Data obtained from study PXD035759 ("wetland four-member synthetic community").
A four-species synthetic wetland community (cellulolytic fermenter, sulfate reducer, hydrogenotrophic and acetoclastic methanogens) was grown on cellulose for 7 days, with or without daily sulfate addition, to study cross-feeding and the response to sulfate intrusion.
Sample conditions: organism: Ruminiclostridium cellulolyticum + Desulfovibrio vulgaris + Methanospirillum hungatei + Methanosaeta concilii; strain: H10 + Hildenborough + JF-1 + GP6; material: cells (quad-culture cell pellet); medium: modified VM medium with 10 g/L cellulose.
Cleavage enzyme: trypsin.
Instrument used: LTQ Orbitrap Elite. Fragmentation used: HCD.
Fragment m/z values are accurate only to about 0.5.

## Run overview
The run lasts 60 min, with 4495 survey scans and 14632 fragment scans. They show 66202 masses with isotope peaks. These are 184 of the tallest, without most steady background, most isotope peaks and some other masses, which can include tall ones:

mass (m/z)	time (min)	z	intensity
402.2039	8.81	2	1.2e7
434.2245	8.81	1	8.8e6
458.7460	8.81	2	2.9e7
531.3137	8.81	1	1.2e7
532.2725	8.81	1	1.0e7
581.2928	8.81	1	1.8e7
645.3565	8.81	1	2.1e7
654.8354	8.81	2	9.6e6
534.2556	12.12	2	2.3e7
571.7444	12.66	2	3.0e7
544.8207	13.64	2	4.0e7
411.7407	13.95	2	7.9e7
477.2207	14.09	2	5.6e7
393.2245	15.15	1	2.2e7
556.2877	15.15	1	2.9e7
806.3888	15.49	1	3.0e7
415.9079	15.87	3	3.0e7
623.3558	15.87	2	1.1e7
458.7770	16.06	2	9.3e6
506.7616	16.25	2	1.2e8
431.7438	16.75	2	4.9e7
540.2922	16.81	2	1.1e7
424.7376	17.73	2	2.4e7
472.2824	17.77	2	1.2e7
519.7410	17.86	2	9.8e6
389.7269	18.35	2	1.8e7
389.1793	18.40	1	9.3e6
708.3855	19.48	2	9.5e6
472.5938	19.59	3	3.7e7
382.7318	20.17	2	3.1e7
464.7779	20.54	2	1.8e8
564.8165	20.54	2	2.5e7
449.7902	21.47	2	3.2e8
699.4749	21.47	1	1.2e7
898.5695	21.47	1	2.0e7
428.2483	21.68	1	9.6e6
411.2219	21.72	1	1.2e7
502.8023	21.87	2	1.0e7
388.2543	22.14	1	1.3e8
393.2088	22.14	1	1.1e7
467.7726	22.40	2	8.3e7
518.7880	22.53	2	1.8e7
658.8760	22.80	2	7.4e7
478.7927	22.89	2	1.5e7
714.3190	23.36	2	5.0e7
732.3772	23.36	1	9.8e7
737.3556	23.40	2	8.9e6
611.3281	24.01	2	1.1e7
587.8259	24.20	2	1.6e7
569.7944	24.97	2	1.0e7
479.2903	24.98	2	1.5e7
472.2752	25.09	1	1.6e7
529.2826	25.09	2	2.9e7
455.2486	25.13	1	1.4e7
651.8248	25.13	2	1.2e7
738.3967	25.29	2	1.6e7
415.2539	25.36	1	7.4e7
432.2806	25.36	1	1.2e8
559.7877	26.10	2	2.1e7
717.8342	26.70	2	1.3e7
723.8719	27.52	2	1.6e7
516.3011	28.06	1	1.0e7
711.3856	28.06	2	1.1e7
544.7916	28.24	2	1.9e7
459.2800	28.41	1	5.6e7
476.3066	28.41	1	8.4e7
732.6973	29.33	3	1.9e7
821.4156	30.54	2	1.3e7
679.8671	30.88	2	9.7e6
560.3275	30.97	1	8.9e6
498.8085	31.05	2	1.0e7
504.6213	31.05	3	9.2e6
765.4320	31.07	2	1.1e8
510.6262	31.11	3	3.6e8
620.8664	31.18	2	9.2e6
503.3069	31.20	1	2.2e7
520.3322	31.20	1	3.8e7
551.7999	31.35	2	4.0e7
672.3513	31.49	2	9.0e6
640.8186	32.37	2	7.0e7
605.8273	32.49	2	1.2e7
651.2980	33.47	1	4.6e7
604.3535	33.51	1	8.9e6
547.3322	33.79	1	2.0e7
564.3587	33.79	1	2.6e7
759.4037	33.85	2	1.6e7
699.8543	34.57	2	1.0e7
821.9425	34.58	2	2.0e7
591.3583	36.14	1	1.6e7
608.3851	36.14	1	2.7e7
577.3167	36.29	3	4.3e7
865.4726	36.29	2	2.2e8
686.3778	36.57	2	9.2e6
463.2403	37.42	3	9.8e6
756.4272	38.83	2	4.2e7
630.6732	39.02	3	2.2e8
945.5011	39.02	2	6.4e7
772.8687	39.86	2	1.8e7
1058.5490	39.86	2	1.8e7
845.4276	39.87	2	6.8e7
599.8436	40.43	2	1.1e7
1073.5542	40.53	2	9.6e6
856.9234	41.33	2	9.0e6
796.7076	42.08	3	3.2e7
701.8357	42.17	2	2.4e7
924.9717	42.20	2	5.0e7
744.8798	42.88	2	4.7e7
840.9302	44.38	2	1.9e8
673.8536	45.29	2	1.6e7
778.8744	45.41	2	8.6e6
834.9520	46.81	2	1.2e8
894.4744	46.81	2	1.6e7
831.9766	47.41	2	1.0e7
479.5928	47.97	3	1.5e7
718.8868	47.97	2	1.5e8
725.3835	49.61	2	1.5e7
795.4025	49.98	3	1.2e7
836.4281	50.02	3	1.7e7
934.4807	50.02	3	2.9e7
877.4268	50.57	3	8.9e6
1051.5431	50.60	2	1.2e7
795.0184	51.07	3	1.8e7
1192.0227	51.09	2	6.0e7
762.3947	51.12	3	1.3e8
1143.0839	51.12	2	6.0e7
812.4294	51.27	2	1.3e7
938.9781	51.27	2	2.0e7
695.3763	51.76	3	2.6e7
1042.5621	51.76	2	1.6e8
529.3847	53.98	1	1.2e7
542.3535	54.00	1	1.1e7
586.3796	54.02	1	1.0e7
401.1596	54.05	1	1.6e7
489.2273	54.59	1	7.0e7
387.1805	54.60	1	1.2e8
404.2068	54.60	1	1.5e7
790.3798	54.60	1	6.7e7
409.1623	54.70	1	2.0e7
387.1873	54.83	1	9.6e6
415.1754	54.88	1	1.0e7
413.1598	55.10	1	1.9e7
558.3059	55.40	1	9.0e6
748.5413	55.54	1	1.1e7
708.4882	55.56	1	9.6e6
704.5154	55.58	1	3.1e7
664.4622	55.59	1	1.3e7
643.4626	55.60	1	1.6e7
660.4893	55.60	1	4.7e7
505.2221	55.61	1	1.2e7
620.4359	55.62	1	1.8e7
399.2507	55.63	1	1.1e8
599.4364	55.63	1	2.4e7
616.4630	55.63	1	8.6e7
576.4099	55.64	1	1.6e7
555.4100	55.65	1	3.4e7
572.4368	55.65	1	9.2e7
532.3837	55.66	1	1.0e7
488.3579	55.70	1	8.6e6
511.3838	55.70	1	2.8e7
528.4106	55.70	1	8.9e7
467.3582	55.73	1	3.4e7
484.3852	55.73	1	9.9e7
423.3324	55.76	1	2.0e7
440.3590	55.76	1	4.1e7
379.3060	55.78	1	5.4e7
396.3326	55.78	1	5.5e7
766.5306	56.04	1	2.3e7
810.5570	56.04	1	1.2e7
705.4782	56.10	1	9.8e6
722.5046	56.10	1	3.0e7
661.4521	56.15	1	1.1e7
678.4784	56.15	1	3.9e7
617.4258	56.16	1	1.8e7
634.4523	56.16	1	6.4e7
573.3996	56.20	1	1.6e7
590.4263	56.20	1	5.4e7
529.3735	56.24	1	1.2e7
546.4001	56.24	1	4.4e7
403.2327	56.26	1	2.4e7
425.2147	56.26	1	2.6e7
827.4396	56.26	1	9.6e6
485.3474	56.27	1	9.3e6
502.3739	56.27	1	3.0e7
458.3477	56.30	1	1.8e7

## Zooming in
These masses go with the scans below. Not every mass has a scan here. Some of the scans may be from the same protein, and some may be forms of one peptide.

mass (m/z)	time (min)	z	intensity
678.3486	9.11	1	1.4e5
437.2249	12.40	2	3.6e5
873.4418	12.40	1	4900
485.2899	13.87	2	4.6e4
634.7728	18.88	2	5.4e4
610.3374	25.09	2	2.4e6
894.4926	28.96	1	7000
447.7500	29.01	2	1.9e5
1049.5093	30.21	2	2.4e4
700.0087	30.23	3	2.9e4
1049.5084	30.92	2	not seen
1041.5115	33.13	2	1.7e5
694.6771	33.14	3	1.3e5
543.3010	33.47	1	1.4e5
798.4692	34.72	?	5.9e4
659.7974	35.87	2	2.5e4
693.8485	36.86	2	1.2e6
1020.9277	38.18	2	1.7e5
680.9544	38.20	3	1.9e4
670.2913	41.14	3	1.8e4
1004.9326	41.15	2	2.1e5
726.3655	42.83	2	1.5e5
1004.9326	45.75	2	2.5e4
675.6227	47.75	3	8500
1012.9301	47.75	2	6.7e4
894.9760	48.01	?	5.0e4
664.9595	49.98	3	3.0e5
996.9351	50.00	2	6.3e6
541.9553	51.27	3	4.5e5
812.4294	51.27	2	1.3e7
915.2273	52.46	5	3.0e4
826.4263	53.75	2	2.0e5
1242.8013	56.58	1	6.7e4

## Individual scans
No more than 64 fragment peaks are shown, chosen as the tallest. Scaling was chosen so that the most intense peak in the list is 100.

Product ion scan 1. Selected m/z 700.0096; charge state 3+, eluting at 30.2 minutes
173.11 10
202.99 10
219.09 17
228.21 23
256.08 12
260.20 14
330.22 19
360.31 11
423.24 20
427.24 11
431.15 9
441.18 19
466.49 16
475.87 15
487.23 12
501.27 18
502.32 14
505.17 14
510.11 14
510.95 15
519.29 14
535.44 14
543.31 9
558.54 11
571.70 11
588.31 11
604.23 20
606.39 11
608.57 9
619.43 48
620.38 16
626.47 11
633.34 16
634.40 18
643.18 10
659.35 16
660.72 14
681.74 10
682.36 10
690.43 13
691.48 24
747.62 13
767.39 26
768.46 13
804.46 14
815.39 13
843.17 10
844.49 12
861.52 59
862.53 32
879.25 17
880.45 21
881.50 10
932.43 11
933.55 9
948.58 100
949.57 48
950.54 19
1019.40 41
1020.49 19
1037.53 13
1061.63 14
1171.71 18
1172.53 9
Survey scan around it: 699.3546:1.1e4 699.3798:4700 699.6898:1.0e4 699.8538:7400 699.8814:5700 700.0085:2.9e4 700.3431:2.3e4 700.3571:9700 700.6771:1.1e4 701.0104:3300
Peptide call: AM[+15.9949]TGGATASDASISGNAPVYLK
Match probability: 99%
Protein: cellulase (Ccel_2442, B8I606)
Ion assignments:
m/z 260.20: y2
m/z 423.24: y3
m/z 619.43: y5
m/z 690.43: y6
m/z 804.46: y7
m/z 861.52: y8
m/z 948.58: y9
m/z 1061.63: y10
m/z 219.09: b2
m/z 505.17: b6
m/z 606.39: b7
m/z 475.87: b11 2+
m/z 1037.53: b12
m/z 519.29: b12 2+
m/z 844.49: y8-NH3
m/z 487.23: b6-H2O
m/z 588.31: b7-H2O
m/z 932.43: b11-H2O
m/z 1019.40: b12-H2O
m/z 620.38: y5 iso1
m/z 862.53: y8 iso1
m/z 949.57: y9 iso1
m/z 1020.49: b12-H2O iso1

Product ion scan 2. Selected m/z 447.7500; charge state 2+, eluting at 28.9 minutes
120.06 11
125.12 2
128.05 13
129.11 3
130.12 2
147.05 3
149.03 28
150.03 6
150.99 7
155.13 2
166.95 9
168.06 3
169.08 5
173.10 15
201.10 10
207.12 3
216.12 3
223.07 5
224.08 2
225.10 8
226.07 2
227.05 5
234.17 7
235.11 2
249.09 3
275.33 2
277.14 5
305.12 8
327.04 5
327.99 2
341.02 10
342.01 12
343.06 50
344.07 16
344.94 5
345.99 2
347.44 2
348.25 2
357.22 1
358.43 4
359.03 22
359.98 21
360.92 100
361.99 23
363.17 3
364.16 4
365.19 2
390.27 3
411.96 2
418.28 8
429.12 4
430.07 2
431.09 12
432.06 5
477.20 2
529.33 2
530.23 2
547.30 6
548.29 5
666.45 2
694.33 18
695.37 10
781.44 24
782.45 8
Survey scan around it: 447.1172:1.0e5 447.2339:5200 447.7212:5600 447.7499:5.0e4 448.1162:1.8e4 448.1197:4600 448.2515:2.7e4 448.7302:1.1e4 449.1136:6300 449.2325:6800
Peptide call: LSFELASK
Match probability: 99%
Protein: Aspartate carbamoyltransferase catalytic subunit (pyrB, B8I769)
Ion assignments:
m/z 147.05: y1
m/z 234.17: y2
m/z 305.12: y3
m/z 418.28: y4
m/z 547.30: y5
m/z 694.33: y6
m/z 781.44: y7
m/z 201.10: b2
m/z 348.25: b3
m/z 477.20: b4
m/z 216.12: y2-H2O
m/z 529.33: y5-H2O
m/z 173.10: a2
m/z 120.06: F immonium
m/z 695.37: y6 iso1
m/z 782.45: y7 iso1

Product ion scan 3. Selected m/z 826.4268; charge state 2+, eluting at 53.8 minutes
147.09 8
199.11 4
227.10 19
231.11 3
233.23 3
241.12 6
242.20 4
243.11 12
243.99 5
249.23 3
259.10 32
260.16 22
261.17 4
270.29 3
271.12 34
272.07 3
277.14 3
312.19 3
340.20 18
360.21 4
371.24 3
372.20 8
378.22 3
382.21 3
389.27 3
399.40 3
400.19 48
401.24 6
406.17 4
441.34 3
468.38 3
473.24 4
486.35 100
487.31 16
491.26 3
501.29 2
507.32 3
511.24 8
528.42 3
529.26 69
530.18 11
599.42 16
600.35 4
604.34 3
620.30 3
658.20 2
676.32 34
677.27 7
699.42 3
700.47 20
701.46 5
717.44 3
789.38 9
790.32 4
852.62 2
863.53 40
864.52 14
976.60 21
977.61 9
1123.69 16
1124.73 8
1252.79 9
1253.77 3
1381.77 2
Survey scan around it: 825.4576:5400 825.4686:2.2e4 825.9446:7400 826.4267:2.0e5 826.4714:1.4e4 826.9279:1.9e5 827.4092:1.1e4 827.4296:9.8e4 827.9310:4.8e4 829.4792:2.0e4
Peptide call: [+27.9949]-EIEEFLYTLPEIK
Match probability: 90%
Protein: AMP-dependent synthetase and ligase (Ccel_1862, B8I367)
Ion assignments:
m/z 147.09: y1
m/z 389.27: y3
m/z 486.35: y4
m/z 599.42: y5
m/z 700.47: y6
m/z 863.53: y7
m/z 976.60: y8
m/z 1123.69: y9
m/z 1252.79: y10
m/z 1381.77: y11
m/z 271.12: b2
m/z 400.19: b3
m/z 529.26: b4
m/z 676.32: b5
m/z 789.38: b6
m/z 371.24: y3-H2O
m/z 468.38: y4-H2O
m/z 382.21: b3-H2O
m/z 511.24: b4-H2O
m/z 501.29: a4
m/z 243.11: a2 or y2-NH3
m/z 401.24: b3 iso1
m/z 487.31: y4 iso1
m/z 530.18: b4 iso1
m/z 600.35: y5 iso1
m/z 677.27: b5 iso1
m/z 701.46: y6 iso1
m/z 790.32: b6 iso1
m/z 864.52: y7 iso1
m/z 977.61: y8 iso1
m/z 1124.73: y9 iso1
m/z 1253.77: y10 iso1

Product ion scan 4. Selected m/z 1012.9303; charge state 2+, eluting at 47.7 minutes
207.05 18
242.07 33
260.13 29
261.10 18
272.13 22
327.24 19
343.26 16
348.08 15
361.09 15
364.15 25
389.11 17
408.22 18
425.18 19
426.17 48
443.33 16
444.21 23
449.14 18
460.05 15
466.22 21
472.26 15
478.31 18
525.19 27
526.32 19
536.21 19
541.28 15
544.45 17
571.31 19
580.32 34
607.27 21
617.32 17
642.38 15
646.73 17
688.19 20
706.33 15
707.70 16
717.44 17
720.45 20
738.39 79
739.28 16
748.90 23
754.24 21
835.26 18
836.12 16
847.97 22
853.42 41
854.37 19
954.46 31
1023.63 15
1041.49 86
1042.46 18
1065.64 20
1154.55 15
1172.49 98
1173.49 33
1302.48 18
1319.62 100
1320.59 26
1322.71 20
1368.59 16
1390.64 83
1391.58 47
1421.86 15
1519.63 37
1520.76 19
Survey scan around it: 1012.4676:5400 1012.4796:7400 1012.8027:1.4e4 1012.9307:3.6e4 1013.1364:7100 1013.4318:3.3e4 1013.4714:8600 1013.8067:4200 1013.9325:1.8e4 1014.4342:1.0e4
Peptide call: VGDSFEAFMSTDGTNW[+31.9898]TK
Match probability: 90%
Protein: cellulase (Ccel_2442, B8I606)
Ion assignments:
m/z 466.22: y3
m/z 580.32: y4
m/z 738.39: y6
m/z 954.46: y8
m/z 1041.49: y9
m/z 1172.49: y10
m/z 1319.62: y11
m/z 1390.64: y12
m/z 1519.63: y13
m/z 272.13: b3
m/z 706.33: b7
m/z 720.45: y6-H2O
m/z 617.32: b6-H2O
m/z 478.31: a5
m/z 607.27: a6
m/z 853.42: y7 or b8
m/z 1154.55: b11-H2O or y10-H2O
m/z 739.28: y6 iso1
m/z 1042.46: y9 iso1
m/z 1173.49: y10 iso1
m/z 1320.59: y11 iso1
m/z 1391.58: y12 iso1
m/z 1520.76: y13 iso1

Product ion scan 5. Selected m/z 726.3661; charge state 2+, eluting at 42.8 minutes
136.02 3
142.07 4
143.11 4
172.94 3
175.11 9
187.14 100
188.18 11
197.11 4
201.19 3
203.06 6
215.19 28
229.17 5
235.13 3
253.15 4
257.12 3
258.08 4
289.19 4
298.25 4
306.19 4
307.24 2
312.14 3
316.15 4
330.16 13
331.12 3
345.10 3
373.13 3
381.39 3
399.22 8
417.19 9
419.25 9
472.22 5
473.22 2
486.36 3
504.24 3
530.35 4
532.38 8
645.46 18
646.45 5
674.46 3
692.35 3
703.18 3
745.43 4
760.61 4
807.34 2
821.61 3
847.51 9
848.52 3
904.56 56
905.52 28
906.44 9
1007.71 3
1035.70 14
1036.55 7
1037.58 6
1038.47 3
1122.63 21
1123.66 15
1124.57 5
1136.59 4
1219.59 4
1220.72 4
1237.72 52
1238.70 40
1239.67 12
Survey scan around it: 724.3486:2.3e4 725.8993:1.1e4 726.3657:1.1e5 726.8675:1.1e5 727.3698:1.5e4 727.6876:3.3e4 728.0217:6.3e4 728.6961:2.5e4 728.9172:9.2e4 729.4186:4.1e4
Peptide call: TIDSMGSDIIIMR
Match probability: 99%
Protein: Aspartate carbamoyltransferase catalytic subunit (pyrB, B8I769)
Ion assignments:
m/z 175.11: y1
m/z 306.19: y2
m/z 419.25: y3
m/z 532.38: y4
m/z 645.46: y5
m/z 760.61: y6
m/z 847.51: y7
m/z 904.56: y8
m/z 1035.70: y9
m/z 1122.63: y10
m/z 1237.72: y11
m/z 215.19: b2
m/z 330.16: b3
m/z 417.19: b4
m/z 692.35: b7
m/z 807.34: b8
m/z 289.19: y2-NH3
m/z 1219.59: y11-H2O
m/z 197.11: b2-H2O
m/z 312.14: b3-H2O
m/z 399.22: b4-H2O
m/z 530.35: b5-H2O
m/z 674.46: b7-H2O
m/z 187.14: a2
m/z 646.45: y5 iso1
m/z 848.52: y7 iso1
m/z 905.52: y8 iso1
m/z 1036.55: y9 iso1
m/z 1123.66: y10 iso1
m/z 1220.72: y11-H2O iso1
m/z 1238.70: y11 iso1

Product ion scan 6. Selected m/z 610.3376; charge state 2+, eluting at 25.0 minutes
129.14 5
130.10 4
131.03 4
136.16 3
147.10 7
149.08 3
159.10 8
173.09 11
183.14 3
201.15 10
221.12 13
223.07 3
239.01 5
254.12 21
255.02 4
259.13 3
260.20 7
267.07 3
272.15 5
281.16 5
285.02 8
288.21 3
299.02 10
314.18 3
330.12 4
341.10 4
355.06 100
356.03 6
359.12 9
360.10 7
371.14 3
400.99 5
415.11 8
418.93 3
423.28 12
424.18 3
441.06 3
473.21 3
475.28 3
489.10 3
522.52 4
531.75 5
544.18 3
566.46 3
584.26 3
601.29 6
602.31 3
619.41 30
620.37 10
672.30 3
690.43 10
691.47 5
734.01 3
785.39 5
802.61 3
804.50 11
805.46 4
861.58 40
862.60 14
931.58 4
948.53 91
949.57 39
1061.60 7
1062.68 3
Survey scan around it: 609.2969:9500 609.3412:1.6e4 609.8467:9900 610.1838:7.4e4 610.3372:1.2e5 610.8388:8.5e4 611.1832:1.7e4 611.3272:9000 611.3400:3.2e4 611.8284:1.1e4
Against scan 1, the neutral mass is about 878.35 Da lighter. Shared peaks include that scan's y2, y3, y5, y6, y7, y8, y9 and y10. Shifted by that mass: scan 1's b12 to 159.10 (b2 here).
Peptide call: ASISGNAPVYLK
Match probability: 99%
Protein: cellulase (Ccel_2442, B8I606)
Ion assignments:
m/z 147.10: y1
m/z 260.20: y2
m/z 423.28: y3
m/z 619.41: y5
m/z 690.43: y6
m/z 804.50: y7
m/z 861.58: y8
m/z 948.53: y9
m/z 1061.60: y10
m/z 159.10: b2
m/z 272.15: b3
m/z 359.12: b4
m/z 129.14: y1-H2O
m/z 931.58: y9-NH3
m/z 254.12: b3-H2O
m/z 341.10: b4-H2O
m/z 584.26: b7-NH3
m/z 131.03: a2
m/z 136.16: Y immonium
m/z 424.18: y3 iso1
m/z 620.37: y5 iso1
m/z 691.47: y6 iso1
m/z 805.46: y7 iso1
m/z 862.60: y8 iso1
m/z 949.57: y9 iso1
m/z 1062.68: y10 iso1

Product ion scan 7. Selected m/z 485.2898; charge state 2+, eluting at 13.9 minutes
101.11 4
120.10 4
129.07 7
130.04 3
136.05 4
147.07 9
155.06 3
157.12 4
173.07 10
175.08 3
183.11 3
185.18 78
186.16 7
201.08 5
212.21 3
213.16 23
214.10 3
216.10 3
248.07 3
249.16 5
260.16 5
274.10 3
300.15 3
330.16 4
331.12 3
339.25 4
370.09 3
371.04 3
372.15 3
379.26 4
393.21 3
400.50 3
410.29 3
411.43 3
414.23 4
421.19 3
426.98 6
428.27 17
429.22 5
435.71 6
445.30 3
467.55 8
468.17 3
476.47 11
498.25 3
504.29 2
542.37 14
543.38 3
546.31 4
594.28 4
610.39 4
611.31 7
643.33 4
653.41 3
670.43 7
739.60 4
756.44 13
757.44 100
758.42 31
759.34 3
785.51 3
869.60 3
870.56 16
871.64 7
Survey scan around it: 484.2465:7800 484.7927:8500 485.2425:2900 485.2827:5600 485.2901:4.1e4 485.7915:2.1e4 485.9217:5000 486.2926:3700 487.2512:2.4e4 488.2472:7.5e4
Peptide call: VLSQNPALK
Match probability: 99%
Protein: Chromosomal replication initiator protein DnaA (dnaA, B8I3R2)
Ion assignments:
m/z 147.07: y1
m/z 260.16: y2
m/z 542.37: y5
m/z 670.43: y6
m/z 757.44: y7
m/z 870.56: y8
m/z 213.16: b2
m/z 300.15: b3
m/z 129.07: y1-H2O
m/z 653.41: y6-NH3
m/z 185.18: a2
m/z 428.27: y4 or b4
m/z 476.47: parent-H2O 2+
m/z 543.38: y5 iso1
m/z 758.42: y7 iso1
m/z 871.64: y8 iso1

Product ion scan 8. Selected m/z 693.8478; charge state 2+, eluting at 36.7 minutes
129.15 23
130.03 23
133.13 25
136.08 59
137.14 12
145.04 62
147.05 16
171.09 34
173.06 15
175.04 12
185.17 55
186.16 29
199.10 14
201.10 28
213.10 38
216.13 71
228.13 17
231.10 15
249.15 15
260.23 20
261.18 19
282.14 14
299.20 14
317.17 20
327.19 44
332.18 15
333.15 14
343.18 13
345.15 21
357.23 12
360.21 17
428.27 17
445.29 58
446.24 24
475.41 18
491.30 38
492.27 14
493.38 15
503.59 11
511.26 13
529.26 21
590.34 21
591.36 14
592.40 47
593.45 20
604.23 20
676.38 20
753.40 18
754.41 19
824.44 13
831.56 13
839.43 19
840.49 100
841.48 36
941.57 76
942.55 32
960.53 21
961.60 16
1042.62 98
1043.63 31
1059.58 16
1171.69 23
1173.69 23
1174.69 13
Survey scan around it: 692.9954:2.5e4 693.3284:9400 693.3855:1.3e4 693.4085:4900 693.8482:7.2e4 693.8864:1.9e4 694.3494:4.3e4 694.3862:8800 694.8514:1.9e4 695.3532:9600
Peptide call: SGAETTFTFGQLK
Match probability: 99%
Protein: AMP-dependent synthetase and ligase (Ccel_0494, B8I6I4)
Ion assignments:
m/z 147.05: y1
m/z 260.23: y2
m/z 445.29: y4
m/z 592.40: y5
m/z 840.49: y7
m/z 941.57: y8
m/z 1042.62: y9
m/z 1171.69: y10
m/z 145.04: b2
m/z 216.13: b3
m/z 345.15: b4
m/z 446.24: b5
m/z 129.15: y1-H2O
m/z 327.19: b4-H2O
m/z 529.26: b6-H2O
m/z 317.17: a4
m/z 428.27: b5-H2O or y4-NH3
m/z 676.38: b7-H2O or y6-NH3
m/z 593.45: y5 iso1
m/z 841.48: y7 iso1
m/z 1043.63: y9 iso1

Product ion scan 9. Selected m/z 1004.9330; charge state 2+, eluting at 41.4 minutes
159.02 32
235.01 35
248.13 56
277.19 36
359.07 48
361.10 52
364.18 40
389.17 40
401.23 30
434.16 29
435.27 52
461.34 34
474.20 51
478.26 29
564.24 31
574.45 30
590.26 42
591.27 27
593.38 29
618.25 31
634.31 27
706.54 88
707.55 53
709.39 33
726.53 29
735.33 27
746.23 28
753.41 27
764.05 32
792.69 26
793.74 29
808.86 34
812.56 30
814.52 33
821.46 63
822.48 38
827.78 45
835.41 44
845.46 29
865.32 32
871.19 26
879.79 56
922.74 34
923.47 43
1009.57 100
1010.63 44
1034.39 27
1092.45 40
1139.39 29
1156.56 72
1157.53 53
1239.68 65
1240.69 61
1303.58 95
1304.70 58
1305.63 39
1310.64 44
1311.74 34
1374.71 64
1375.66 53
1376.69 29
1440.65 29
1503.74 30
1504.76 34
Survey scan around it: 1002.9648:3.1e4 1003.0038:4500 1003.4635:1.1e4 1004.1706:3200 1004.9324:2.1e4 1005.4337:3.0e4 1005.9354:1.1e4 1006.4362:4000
Compared with scan 4, the neutral mass is about 15.99 Da lighter. Shifted by that mass: that scan's y10 to 1156.56, y11 to 1303.58, y12 to 1374.71, y13 to 1503.74.
Peptide call: VGDSFEAFM[+15.9949]STDGTNWTK
Match probability: 99%
Protein: cellulase (Ccel_2442, B8I606)
Ion assignments:
m/z 248.13: y2
m/z 434.16: y3
m/z 821.46: y7
m/z 1009.57: y9
m/z 1156.56: y10
m/z 1303.58: y11
m/z 1374.71: y12
m/z 1503.74: y13
m/z 835.41: b8-H2O
m/z 478.26: a5
m/z 706.54: y6 or b7
m/z 159.02: W immonium
m/z 822.48: y7 iso1
m/z 1010.63: y9 iso1
m/z 1157.53: y10 iso1
m/z 1304.70: y11 iso1
m/z 1375.66: y12 iso1
m/z 1504.76: y13 iso1

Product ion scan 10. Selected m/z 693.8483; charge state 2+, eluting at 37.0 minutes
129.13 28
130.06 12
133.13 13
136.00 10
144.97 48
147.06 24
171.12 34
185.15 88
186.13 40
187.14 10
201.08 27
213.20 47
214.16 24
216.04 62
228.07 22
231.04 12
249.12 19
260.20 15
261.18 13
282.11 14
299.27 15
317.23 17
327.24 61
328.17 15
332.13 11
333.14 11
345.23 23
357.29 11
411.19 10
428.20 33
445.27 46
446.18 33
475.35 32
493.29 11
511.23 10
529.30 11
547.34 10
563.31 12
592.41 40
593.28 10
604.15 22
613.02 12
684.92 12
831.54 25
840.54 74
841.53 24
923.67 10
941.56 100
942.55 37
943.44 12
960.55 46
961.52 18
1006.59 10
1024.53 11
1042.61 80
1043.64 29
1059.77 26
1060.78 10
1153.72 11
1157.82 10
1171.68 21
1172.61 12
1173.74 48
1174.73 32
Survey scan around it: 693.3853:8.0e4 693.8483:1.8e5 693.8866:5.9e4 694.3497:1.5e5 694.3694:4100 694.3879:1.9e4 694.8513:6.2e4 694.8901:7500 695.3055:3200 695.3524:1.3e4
Same precursor as scan 8 and at about the same time. Shared peaks include scan 8's y1, y2, y4, y5, y7, y8, y9 and y10.
Peptide call: SGAETTFTFGQLK
Match probability: 99%
Protein: AMP-dependent synthetase and ligase (Ccel_0494, B8I6I4)
Ion assignments:
m/z 147.06: y1
m/z 260.20: y2
m/z 445.27: y4
m/z 592.41: y5
m/z 840.54: y7
m/z 941.56: y8
m/z 1042.61: y9
m/z 1171.68: y10
m/z 144.97: b2
m/z 216.04: b3
m/z 345.23: b4
m/z 547.34: b6
m/z 129.13: y1-H2O
m/z 327.24: b4-H2O
m/z 428.20: b5-H2O
m/z 529.30: b6-H2O
m/z 317.23: a4
m/z 684.92: parent-H2O 2+
m/z 593.28: y5 iso1
m/z 841.53: y7 iso1
m/z 1043.64: y9 iso1
m/z 1172.61: y10 iso1

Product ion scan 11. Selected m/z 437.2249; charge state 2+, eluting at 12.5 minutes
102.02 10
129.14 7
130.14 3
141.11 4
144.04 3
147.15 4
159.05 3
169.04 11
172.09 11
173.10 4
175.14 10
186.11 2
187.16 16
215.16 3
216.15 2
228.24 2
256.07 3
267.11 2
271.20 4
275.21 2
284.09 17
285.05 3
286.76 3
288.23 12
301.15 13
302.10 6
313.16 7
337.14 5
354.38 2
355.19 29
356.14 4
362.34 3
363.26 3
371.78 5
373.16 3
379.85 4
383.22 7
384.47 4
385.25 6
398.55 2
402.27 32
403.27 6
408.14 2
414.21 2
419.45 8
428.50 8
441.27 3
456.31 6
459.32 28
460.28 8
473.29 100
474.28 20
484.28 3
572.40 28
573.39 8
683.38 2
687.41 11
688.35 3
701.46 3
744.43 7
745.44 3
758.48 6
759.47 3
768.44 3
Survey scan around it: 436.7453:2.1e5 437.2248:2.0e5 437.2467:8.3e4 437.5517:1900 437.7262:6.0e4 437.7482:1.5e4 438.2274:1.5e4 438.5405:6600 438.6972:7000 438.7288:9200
Peptide call: EGDVANIR
Match probability: 99%
Protein: Glucanase (Ccel_2621, B8I6V7)
Ion assignments:
m/z 175.14: y1
m/z 288.23: y2
m/z 402.27: y3
m/z 473.29: y4
m/z 572.40: y5
m/z 687.41: y6
m/z 744.43: y7
m/z 187.16: b2
m/z 271.20: y2-NH3
m/z 385.25: y3-NH3
m/z 456.31: y4-NH3
m/z 169.04: b2-H2O
m/z 284.09: b3-H2O
m/z 383.22: b4-H2O
m/z 102.02: a1
m/z 159.05: a2
m/z 428.50: parent-H2O 2+
m/z 403.27: y3 iso1
m/z 474.28: y4 iso1
m/z 573.39: y5 iso1
m/z 688.35: y6 iso1
m/z 745.44: y7 iso1

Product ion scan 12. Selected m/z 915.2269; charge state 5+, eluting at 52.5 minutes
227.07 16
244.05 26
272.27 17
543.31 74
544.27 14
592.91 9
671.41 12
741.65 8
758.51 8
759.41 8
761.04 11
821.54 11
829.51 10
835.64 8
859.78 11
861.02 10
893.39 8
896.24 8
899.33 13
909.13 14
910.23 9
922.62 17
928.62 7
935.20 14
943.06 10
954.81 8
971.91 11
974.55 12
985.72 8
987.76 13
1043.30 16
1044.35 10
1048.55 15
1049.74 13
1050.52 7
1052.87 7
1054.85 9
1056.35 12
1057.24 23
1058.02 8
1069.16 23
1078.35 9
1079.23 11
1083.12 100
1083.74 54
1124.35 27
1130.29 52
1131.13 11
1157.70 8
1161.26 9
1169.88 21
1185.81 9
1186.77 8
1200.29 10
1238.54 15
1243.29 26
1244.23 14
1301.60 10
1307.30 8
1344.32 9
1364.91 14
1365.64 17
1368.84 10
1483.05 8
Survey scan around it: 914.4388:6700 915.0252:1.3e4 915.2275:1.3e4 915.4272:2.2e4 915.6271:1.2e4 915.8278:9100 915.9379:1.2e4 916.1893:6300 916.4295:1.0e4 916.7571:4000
Peptide call: unidentified

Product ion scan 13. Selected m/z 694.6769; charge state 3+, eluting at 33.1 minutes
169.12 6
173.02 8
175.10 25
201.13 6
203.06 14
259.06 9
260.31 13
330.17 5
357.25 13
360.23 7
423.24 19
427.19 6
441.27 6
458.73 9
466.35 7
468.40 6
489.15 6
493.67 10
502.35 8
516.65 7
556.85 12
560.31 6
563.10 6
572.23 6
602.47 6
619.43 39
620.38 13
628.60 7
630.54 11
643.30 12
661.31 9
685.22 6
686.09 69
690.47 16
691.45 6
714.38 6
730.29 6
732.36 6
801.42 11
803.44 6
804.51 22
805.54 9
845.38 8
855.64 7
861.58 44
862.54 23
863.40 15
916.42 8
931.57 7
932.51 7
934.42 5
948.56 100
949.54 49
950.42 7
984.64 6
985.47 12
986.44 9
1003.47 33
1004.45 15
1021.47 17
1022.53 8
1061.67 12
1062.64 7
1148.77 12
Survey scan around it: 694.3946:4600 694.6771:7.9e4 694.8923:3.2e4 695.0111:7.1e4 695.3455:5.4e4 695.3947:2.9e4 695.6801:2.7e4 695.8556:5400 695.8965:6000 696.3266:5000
Compared with scan 1, the neutral mass is about 16.00 Da lighter. The peaks in common include scan 1's y2, y3, y5, y6, y7, y9 and y10. Moved by the same mass: scan 1's b2 to 203.06, b6 to 489.15, b12 to 1021.47.
Peptide call: AMTGGATASDASISGNAPVYLK
Match probability: 99%
Protein: cellulase (Ccel_2442, B8I606)
Ion assignments:
m/z 260.31: y2
m/z 423.24: y3
m/z 619.43: y5
m/z 690.47: y6
m/z 804.51: y7
m/z 948.56: y9
m/z 1061.67: y10
m/z 1148.77: y11
m/z 203.06: b2
m/z 489.15: b6
m/z 661.31: b8
m/z 934.42: b11
m/z 1021.47: b12
m/z 732.36: b17 2+
m/z 572.23: b7-H2O
m/z 643.30: b8-H2O
m/z 730.29: b9-H2O
m/z 845.38: b10-H2O
m/z 916.42: b11-H2O
m/z 458.73: b11-H2O 2+
m/z 1003.47: b12-H2O
m/z 502.35: b12-H2O 2+
m/z 175.10: a2
m/z 861.58: y8 or y18 2+
m/z 620.38: y5 iso1
m/z 691.45: y6 iso1
m/z 805.54: y7 iso1
m/z 949.54: y9 iso1
m/z 1004.45: b12-H2O iso1
m/z 1022.53: b12 iso1
m/z 1062.64: y10 iso1

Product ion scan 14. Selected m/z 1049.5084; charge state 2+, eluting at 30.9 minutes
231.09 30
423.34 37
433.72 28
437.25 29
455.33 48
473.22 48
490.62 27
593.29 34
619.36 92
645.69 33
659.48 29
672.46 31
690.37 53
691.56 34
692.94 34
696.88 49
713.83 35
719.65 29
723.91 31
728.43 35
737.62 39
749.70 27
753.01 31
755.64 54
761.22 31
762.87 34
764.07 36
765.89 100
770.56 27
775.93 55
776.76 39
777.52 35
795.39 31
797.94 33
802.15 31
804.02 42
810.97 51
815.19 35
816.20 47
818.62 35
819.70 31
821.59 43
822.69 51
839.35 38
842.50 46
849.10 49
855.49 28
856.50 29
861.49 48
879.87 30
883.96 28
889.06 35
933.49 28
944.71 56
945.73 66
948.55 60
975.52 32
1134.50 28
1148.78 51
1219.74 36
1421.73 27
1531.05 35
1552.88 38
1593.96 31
The same neutral mass as scan 1, at another charge. Recurring here: scan 1's y3, y5, y6, y8 and y9.
Peptide call: AM[+15.9949]TGGATASDASISGNAPVYLK
Match probability: 99%
Protein: cellulase (Ccel_2442, B8I606)
Ion assignments:
m/z 423.34: y3
m/z 619.36: y5
m/z 690.37: y6
m/z 861.49: y8
m/z 948.55: y9
m/z 1148.78: y11
m/z 1219.74: y12
m/z 1421.73: y14
m/z 1593.96: y16
m/z 672.46: y6-H2O

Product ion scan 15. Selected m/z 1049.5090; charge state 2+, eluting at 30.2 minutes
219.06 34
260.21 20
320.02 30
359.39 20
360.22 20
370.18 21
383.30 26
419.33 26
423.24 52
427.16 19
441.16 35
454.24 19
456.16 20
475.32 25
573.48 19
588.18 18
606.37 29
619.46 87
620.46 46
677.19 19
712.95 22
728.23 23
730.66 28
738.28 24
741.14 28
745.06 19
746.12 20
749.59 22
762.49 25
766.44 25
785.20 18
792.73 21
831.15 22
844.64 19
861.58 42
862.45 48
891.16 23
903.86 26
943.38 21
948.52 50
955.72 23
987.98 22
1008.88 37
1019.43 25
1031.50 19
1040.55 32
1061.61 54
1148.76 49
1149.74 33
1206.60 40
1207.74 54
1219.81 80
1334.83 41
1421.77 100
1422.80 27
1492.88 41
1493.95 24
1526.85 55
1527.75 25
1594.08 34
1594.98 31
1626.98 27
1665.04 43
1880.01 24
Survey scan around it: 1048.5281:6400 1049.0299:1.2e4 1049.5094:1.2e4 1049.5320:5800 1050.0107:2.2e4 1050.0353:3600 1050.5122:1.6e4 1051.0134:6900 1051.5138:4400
Same precursor as scan 14. Shared peaks include scan 14's y3, y5, y8, y9, y11, y12, y14 and y16.
Peptide call: AM[+15.9949]TGGATASDASISGNAPVYLK
Match probability: 99%
Protein: cellulase (Ccel_2442, B8I606)
Ion assignments:
m/z 260.21: y2
m/z 423.24: y3
m/z 619.46: y5
m/z 861.58: y8
m/z 948.52: y9
m/z 1061.61: y10
m/z 1148.76: y11
m/z 1219.81: y12
m/z 1334.83: y13
m/z 1421.77: y14
m/z 1492.88: y15
m/z 1594.08: y16
m/z 1665.04: y17
m/z 1880.01: y20
m/z 219.06: b2
m/z 320.02: b3
m/z 606.37: b7
m/z 677.19: b8
m/z 844.64: y8-NH3
m/z 359.39: b4-H2O
m/z 588.18: b7-H2O
m/z 1019.43: b12-H2O
m/z 1040.55: parent-H2O 2+
m/z 620.46: y5 iso1
m/z 1149.74: y11 iso1
m/z 1422.80: y14 iso1
m/z 1493.95: y15 iso1
m/z 1594.98: y16 iso1

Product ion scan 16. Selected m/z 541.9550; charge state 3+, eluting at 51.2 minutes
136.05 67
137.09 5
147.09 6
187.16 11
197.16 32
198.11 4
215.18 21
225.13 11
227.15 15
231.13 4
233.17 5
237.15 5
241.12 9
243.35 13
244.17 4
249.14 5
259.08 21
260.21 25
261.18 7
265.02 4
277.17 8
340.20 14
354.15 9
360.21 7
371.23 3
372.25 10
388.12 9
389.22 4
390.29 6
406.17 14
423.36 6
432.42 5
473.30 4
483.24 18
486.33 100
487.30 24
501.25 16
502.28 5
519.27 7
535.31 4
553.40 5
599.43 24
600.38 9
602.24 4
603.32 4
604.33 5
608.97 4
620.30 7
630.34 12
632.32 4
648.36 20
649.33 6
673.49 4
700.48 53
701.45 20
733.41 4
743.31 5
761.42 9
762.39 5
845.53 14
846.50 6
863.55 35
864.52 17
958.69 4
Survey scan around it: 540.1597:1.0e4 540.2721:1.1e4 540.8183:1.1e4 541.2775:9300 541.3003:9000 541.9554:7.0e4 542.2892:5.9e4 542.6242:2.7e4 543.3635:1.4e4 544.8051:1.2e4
Relative to scan 3, the neutral mass is about 28.00 Da lighter. Recurring here: scan 3's y1, y4, y5, y6 and y7. Moved by the same mass: scan 3's b4 to 501.25, b5 to 648.36, b6 to 761.42.
Peptide call: EIEEFLYTLPEIK
Match probability: 99%
Protein: AMP-dependent synthetase and ligase (Ccel_1862, B8I367)
Ion assignments:
m/z 147.09: y1
m/z 260.21: y2
m/z 486.33: y4
m/z 599.43: y5
m/z 700.48: y6
m/z 863.55: y7
m/z 432.42: y7 2+
m/z 501.25: b4
m/z 648.36: b5
m/z 761.42: b6
m/z 371.23: y3-H2O
m/z 845.53: y7-H2O
m/z 553.40: y9-H2O 2+
m/z 225.13: b2-H2O
m/z 354.15: b3-H2O
m/z 483.24: b4-H2O
m/z 630.34: b5-H2O
m/z 215.18: a2
m/z 473.30: a4
m/z 620.30: a5
m/z 136.05: Y immonium
m/z 487.30: y4 iso1
m/z 502.28: b4 iso1
m/z 600.38: y5 iso1
m/z 649.33: b5 iso1
m/z 701.45: y6 iso1
m/z 762.39: b6 iso1
m/z 864.52: y7 iso1

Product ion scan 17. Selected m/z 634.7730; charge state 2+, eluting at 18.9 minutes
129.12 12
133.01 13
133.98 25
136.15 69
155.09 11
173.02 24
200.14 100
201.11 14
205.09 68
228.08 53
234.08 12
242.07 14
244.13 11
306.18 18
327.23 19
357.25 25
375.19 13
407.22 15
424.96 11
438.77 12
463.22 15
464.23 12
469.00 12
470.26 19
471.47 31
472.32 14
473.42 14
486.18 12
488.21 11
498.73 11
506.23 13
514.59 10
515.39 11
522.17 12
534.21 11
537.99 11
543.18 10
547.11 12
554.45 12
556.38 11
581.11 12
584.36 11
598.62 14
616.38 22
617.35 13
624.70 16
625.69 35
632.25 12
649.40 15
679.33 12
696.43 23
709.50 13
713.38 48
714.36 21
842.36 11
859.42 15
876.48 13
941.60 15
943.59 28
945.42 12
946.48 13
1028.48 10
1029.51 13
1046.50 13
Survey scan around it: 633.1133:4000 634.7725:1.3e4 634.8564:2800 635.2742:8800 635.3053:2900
Peptide call: NIGNANEYSTAD
Match probability: 99%
Protein: cellulase (Ccel_2442, B8I606)
Ion assignments:
m/z 133.98: y1
m/z 205.09: y2
m/z 306.18: y3
m/z 228.08: b2
m/z 470.26: b5
m/z 584.36: b6
m/z 713.38: b7
m/z 876.48: b8
m/z 375.19: y4-H2O
m/z 859.42: b8-NH3
m/z 945.42: b9-H2O
m/z 946.48: b9-NH3
m/z 1046.50: b10-H2O
m/z 200.14: a2
m/z 625.69: parent-H2O 2+
m/z 136.15: Y immonium
m/z 714.36: b7 iso1

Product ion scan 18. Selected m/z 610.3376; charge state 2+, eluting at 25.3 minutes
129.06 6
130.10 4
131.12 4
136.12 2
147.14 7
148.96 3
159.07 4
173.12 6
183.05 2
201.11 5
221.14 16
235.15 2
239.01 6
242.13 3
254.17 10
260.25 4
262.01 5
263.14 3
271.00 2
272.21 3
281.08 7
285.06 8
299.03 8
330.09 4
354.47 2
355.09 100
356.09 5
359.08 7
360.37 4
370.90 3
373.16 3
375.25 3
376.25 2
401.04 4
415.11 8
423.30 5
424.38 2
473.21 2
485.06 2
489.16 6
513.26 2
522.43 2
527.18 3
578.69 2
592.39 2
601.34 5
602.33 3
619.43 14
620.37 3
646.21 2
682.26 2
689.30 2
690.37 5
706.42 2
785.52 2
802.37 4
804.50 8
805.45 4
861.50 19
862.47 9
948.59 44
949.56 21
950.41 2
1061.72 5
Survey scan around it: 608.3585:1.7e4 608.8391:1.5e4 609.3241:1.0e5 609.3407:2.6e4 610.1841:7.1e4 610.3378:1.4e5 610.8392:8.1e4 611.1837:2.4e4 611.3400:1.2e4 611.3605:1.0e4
The same precursor as scan 6 and at about the same time. Shared peaks include scan 6's y2, y3, y5, y6, y7, y8, y9 and y10.
Peptide call: ASISGNAPVYLK
Match probability: 99%
Protein: cellulase (Ccel_2442, B8I606)
Ion assignments:
m/z 147.14: y1
m/z 260.25: y2
m/z 423.30: y3
m/z 522.43: y4
m/z 619.43: y5
m/z 690.37: y6
m/z 804.50: y7
m/z 861.50: y8
m/z 948.59: y9
m/z 1061.72: y10
m/z 159.07: b2
m/z 272.21: b3
m/z 359.08: b4
m/z 129.06: y1-H2O
m/z 242.13: y2-H2O
m/z 254.17: b3-H2O
m/z 513.26: b6-NH3
m/z 131.12: a2
m/z 136.12: Y immonium
m/z 620.37: y5 iso1
m/z 805.45: y7 iso1
m/z 862.47: y8 iso1
m/z 949.56: y9 iso1

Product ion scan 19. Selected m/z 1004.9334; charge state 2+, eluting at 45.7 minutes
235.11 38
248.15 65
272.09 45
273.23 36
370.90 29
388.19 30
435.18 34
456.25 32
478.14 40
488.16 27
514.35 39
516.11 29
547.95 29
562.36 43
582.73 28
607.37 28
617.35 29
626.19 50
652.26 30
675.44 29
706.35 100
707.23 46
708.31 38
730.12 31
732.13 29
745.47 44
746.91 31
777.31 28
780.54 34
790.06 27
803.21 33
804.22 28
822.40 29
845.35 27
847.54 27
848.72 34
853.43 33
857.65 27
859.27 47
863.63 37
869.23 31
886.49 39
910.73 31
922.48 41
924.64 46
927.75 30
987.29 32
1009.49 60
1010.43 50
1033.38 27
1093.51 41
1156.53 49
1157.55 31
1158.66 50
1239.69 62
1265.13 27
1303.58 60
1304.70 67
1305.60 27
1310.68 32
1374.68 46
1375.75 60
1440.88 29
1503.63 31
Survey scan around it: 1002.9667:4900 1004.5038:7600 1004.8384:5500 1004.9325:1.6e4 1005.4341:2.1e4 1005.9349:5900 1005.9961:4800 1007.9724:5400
The same precursor as scan 9, but 4 min later. Recurring here: that scan's y2, y9, y10, y11, y12 and y13.
Peptide call: VGDSFEAFM[+15.9949]STDGTNWTK
Match probability: 99%
Protein: cellulase (Ccel_2442, B8I606)
Ion assignments:
m/z 248.15: y2
m/z 922.48: y8
m/z 1009.49: y9
m/z 1156.53: y10
m/z 1303.58: y11
m/z 652.26: y11 2+
m/z 1374.68: y12
m/z 1503.63: y13
m/z 272.09: b3
m/z 853.43: b8
m/z 488.16: b5-H2O
m/z 617.35: b6-H2O
m/z 607.37: a6
m/z 706.35: y6 or b7
m/z 1157.55: y10 iso1

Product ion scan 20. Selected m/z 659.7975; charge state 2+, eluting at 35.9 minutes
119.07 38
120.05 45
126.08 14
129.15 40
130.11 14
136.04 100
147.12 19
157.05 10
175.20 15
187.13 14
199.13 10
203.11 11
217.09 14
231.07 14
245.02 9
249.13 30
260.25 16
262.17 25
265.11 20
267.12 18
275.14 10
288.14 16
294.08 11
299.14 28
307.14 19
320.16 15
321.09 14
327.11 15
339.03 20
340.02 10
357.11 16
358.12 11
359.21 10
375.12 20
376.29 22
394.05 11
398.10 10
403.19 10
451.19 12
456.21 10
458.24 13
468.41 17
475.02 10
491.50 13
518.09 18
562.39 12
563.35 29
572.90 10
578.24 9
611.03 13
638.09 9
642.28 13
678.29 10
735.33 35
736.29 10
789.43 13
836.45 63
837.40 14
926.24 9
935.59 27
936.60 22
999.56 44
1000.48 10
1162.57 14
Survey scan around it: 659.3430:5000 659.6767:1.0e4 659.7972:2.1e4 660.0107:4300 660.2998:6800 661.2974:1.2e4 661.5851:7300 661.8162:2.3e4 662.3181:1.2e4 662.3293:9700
Peptide call: GVYYTGDMAWR
Match probability: 99%
Protein: AMP-dependent synthetase and ligase (Ccel_0494, B8I6I4)
Ion assignments:
m/z 175.20: y1
m/z 563.35: y4
m/z 678.29: y5
m/z 735.33: y6
m/z 836.45: y7
m/z 999.56: y8
m/z 1162.57: y9
m/z 157.05: b2
m/z 320.16: b3
m/z 129.15: a2
m/z 136.04: Y immonium
m/z 736.29: y6 iso1
m/z 837.40: y7 iso1
m/z 1000.48: y8 iso1

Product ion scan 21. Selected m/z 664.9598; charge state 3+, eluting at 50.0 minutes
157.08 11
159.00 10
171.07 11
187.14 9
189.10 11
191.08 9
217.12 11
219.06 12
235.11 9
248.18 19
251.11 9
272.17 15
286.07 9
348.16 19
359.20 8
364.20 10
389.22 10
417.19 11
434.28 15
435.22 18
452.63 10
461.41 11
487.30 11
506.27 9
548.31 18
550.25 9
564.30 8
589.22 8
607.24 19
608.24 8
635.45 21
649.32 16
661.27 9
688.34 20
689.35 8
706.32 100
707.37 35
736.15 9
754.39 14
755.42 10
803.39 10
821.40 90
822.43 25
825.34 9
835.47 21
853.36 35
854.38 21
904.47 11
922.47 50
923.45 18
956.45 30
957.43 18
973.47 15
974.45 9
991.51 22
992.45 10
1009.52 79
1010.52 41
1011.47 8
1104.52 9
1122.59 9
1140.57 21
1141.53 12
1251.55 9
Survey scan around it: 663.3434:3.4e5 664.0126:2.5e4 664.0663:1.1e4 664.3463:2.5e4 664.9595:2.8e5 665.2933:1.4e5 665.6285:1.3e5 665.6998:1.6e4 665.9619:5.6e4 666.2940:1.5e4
Relative to scan 9, the neutral mass is about 15.99 Da lighter. The peaks in common include that scan's y2, y3, y7 and y9. Shifted by that mass: scan 9's y10 to 1140.57.
Peptide call: VGDSFEAFMSTDGTNWTK
Match probability: 99%
Protein: cellulase (Ccel_2442, B8I606)
Ion assignments:
m/z 248.18: y2
m/z 434.28: y3
m/z 548.31: y4
m/z 649.32: y5
m/z 821.40: y7
m/z 922.47: y8
m/z 1009.52: y9
m/z 1140.57: y10
m/z 157.08: b2
m/z 272.17: b3
m/z 359.20: b4
m/z 506.27: b5
m/z 853.36: b8
m/z 417.19: y3-NH3
m/z 803.39: y7-H2O
m/z 904.47: y8-H2O
m/z 991.51: y9-H2O
m/z 835.47: b8-H2O
m/z 688.34: b7-H2O or y6-H2O
m/z 706.32: b7 or y6
m/z 159.00: W immonium
m/z 822.43: y7 iso1
m/z 854.38: b8 iso1
m/z 923.45: y8 iso1
m/z 992.45: y9-H2O iso1
m/z 1010.52: y9 iso1
m/z 1141.53: y10 iso1

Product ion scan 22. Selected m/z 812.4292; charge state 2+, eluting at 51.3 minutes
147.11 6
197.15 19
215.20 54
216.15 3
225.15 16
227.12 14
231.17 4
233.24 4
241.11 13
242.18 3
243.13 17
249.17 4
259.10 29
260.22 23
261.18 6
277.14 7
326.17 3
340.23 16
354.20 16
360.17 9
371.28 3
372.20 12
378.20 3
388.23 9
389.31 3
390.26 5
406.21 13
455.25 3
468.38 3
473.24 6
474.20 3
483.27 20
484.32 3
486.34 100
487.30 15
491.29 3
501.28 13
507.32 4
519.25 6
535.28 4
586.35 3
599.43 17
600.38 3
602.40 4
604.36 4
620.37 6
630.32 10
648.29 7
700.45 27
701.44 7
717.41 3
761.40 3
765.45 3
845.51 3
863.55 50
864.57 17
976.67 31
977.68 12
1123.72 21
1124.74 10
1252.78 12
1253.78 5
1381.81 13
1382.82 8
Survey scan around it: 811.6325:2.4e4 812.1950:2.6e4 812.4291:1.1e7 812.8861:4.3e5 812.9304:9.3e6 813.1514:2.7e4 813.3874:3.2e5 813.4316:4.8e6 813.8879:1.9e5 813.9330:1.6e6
Same neutral mass as scan 16, at another charge and at about the same time. Recurring here: scan 16's b5, b6, y1, y2, y4, y5, y6 and y7.
Peptide call: EIEEFLYTLPEIK
Match probability: 99%
Protein: AMP-dependent synthetase and ligase (Ccel_1862, B8I367)
Ion assignments:
m/z 147.11: y1
m/z 260.22: y2
m/z 389.31: y3
m/z 486.34: y4
m/z 599.43: y5
m/z 700.45: y6
m/z 863.55: y7
m/z 976.67: y8
m/z 1123.72: y9
m/z 1252.78: y10
m/z 1381.81: y11
m/z 243.13: b2
m/z 372.20: b3
m/z 501.28: b4
m/z 648.29: b5
m/z 761.40: b6
m/z 371.28: y3-H2O
m/z 468.38: y4-H2O
m/z 845.51: y7-H2O
m/z 225.15: b2-H2O
m/z 354.20: b3-H2O
m/z 483.27: b4-H2O
m/z 630.32: b5-H2O
m/z 215.20: a2
m/z 473.24: a4
m/z 620.37: a5
m/z 484.32: b4-H2O iso1
m/z 487.30: y4 iso1
m/z 600.38: y5 iso1
m/z 701.44: y6 iso1
m/z 864.57: y7 iso1
m/z 977.68: y8 iso1
m/z 1124.74: y9 iso1
m/z 1253.78: y10 iso1
m/z 1382.82: y11 iso1

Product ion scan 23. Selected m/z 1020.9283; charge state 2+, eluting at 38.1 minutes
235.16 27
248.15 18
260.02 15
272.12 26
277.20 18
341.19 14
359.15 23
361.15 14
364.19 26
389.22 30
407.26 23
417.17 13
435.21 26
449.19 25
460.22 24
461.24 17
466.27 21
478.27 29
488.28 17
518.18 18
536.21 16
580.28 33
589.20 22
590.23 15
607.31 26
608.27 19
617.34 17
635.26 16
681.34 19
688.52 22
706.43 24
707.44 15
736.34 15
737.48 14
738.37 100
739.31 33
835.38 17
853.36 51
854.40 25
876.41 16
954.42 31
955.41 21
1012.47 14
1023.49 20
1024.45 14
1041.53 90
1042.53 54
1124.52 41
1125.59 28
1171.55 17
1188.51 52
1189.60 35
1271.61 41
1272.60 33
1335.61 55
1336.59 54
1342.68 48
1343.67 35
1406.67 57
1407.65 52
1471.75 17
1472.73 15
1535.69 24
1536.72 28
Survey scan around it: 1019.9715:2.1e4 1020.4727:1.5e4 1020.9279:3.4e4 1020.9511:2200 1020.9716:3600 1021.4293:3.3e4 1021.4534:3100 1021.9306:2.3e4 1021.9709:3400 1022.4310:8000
Relative to scan 4, the neutral mass is about 16.00 Da heavier. Recurring here: that scan's b3, b7, y3, y4, y6, y8 and y9. Moved by the same mass: that scan's y10 to 1188.51, y11 to 1335.61, y12 to 1406.67, y13 to 1535.69.
Peptide call: VGDSFEAFM[+15.9949]STDGTNW[+31.9898]TK
Match probability: 90%
Protein: cellulase (Ccel_2442, B8I606)
Ion assignments:
m/z 248.15: y2
m/z 466.27: y3
m/z 580.28: y4
m/z 681.34: y5
m/z 738.37: y6
m/z 954.42: y8
m/z 1041.53: y9
m/z 1188.51: y10
m/z 1335.61: y11
m/z 1406.67: y12
m/z 1535.69: y13
m/z 272.12: b3
m/z 359.15: b4
m/z 635.26: b6
m/z 706.43: b7
m/z 449.19: y3-NH3
m/z 1023.49: y9-H2O
m/z 876.41: y15-H2O 2+
m/z 341.19: b4-H2O
m/z 488.28: b5-H2O
m/z 617.34: b6-H2O
m/z 478.27: a5
m/z 607.31: a6
m/z 835.38: b8-H2O or y7-H2O
m/z 853.36: y7 or b8
m/z 739.31: y6 iso1
m/z 955.41: y8 iso1
m/z 1042.53: y9 iso1
m/z 1189.60: y10 iso1
m/z 1336.59: y11 iso1
m/z 1407.65: y12 iso1
m/z 1536.72: y13 iso1

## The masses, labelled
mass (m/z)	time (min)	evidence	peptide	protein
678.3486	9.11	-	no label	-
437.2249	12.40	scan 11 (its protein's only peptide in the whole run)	EGDVANIR	Glucanase (B8I6V7) (rests on one peptide)
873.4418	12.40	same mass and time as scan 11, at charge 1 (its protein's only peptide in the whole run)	EGDVANIR	Glucanase (B8I6V7) (rests on one peptide)
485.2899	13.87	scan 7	VLSQNPALK	dnaA
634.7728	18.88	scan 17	NIGNANEYSTAD	cellulase (B8I606)
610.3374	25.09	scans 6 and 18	ASISGNAPVYLK	cellulase (B8I606)
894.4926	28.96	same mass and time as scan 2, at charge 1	LSFELASK	pyrB
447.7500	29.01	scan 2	LSFELASK	pyrB
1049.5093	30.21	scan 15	AM[+15.9949]TGGATASDASISGNAPVYLK	cellulase (B8I606)
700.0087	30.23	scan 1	AM[+15.9949]TGGATASDASISGNAPVYLK	cellulase (B8I606)
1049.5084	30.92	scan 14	AM[+15.9949]TGGATASDASISGNAPVYLK	cellulase (B8I606)
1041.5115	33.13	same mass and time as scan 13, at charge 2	AMTGGATASDASISGNAPVYLK	cellulase (B8I606)
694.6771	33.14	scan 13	AMTGGATASDASISGNAPVYLK	cellulase (B8I606)
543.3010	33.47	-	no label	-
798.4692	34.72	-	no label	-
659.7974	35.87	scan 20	GVYYTGDMAWR	AMP-dependent synthetase and ligase (B8I6I4)
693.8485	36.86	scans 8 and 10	SGAETTFTFGQLK	AMP-dependent synthetase and ligase (B8I6I4)
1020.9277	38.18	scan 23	VGDSFEAFM[+15.9949]STDGTNW[+31.9898]TK	cellulase (B8I606)
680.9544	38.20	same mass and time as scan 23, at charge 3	VGDSFEAFM[+15.9949]STDGTNW[+31.9898]TK	cellulase (B8I606)
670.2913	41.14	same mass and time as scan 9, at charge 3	VGDSFEAFM[+15.9949]STDGTNWTK	cellulase (B8I606)
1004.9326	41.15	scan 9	VGDSFEAFM[+15.9949]STDGTNWTK	cellulase (B8I606)
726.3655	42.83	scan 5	TIDSMGSDIIIMR	pyrB
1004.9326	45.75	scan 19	VGDSFEAFM[+15.9949]STDGTNWTK	cellulase (B8I606)
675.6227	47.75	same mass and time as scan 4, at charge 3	VGDSFEAFMSTDGTNW[+31.9898]TK	cellulase (B8I606)
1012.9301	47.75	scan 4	VGDSFEAFMSTDGTNW[+31.9898]TK	cellulase (B8I606)
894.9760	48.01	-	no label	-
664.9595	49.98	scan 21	VGDSFEAFMSTDGTNWTK	cellulase (B8I606)
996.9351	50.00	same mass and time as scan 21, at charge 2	VGDSFEAFMSTDGTNWTK	cellulase (B8I606)
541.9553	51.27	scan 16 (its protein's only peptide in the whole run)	EIEEFLYTLPEIK	AMP-dependent synthetase and ligase (B8I367) (rests on one peptide)
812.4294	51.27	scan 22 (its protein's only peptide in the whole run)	EIEEFLYTLPEIK	AMP-dependent synthetase and ligase (B8I367) (rests on one peptide)
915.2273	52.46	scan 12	no label	-
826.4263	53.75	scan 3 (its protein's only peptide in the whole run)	[+27.9949]-EIEEFLYTLPEIK	AMP-dependent synthetase and ligase (B8I367) (rests on one peptide)
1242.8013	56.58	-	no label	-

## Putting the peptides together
- Scans 1, 4, 6, 9, 13, 14, 15, 17, 18, 19, 21 and 23: 4 peptides of cellulase (Ccel_2442, B8I606). These scans cover residues 47-58, 140-161 and 165-182 of its 870 residues.
- Scans 2 and 5: 2 peptides of Aspartate carbamoyltransferase catalytic subunit (pyrB, B8I769). These scans cover residues 61-68 and 96-108 of its 313 residues.
- Scans 8, 10 and 20: 2 peptides of AMP-dependent synthetase and ligase (Ccel_0494, B8I6I4). These scans cover residues 55-67 and 424-434 of its 552 residues.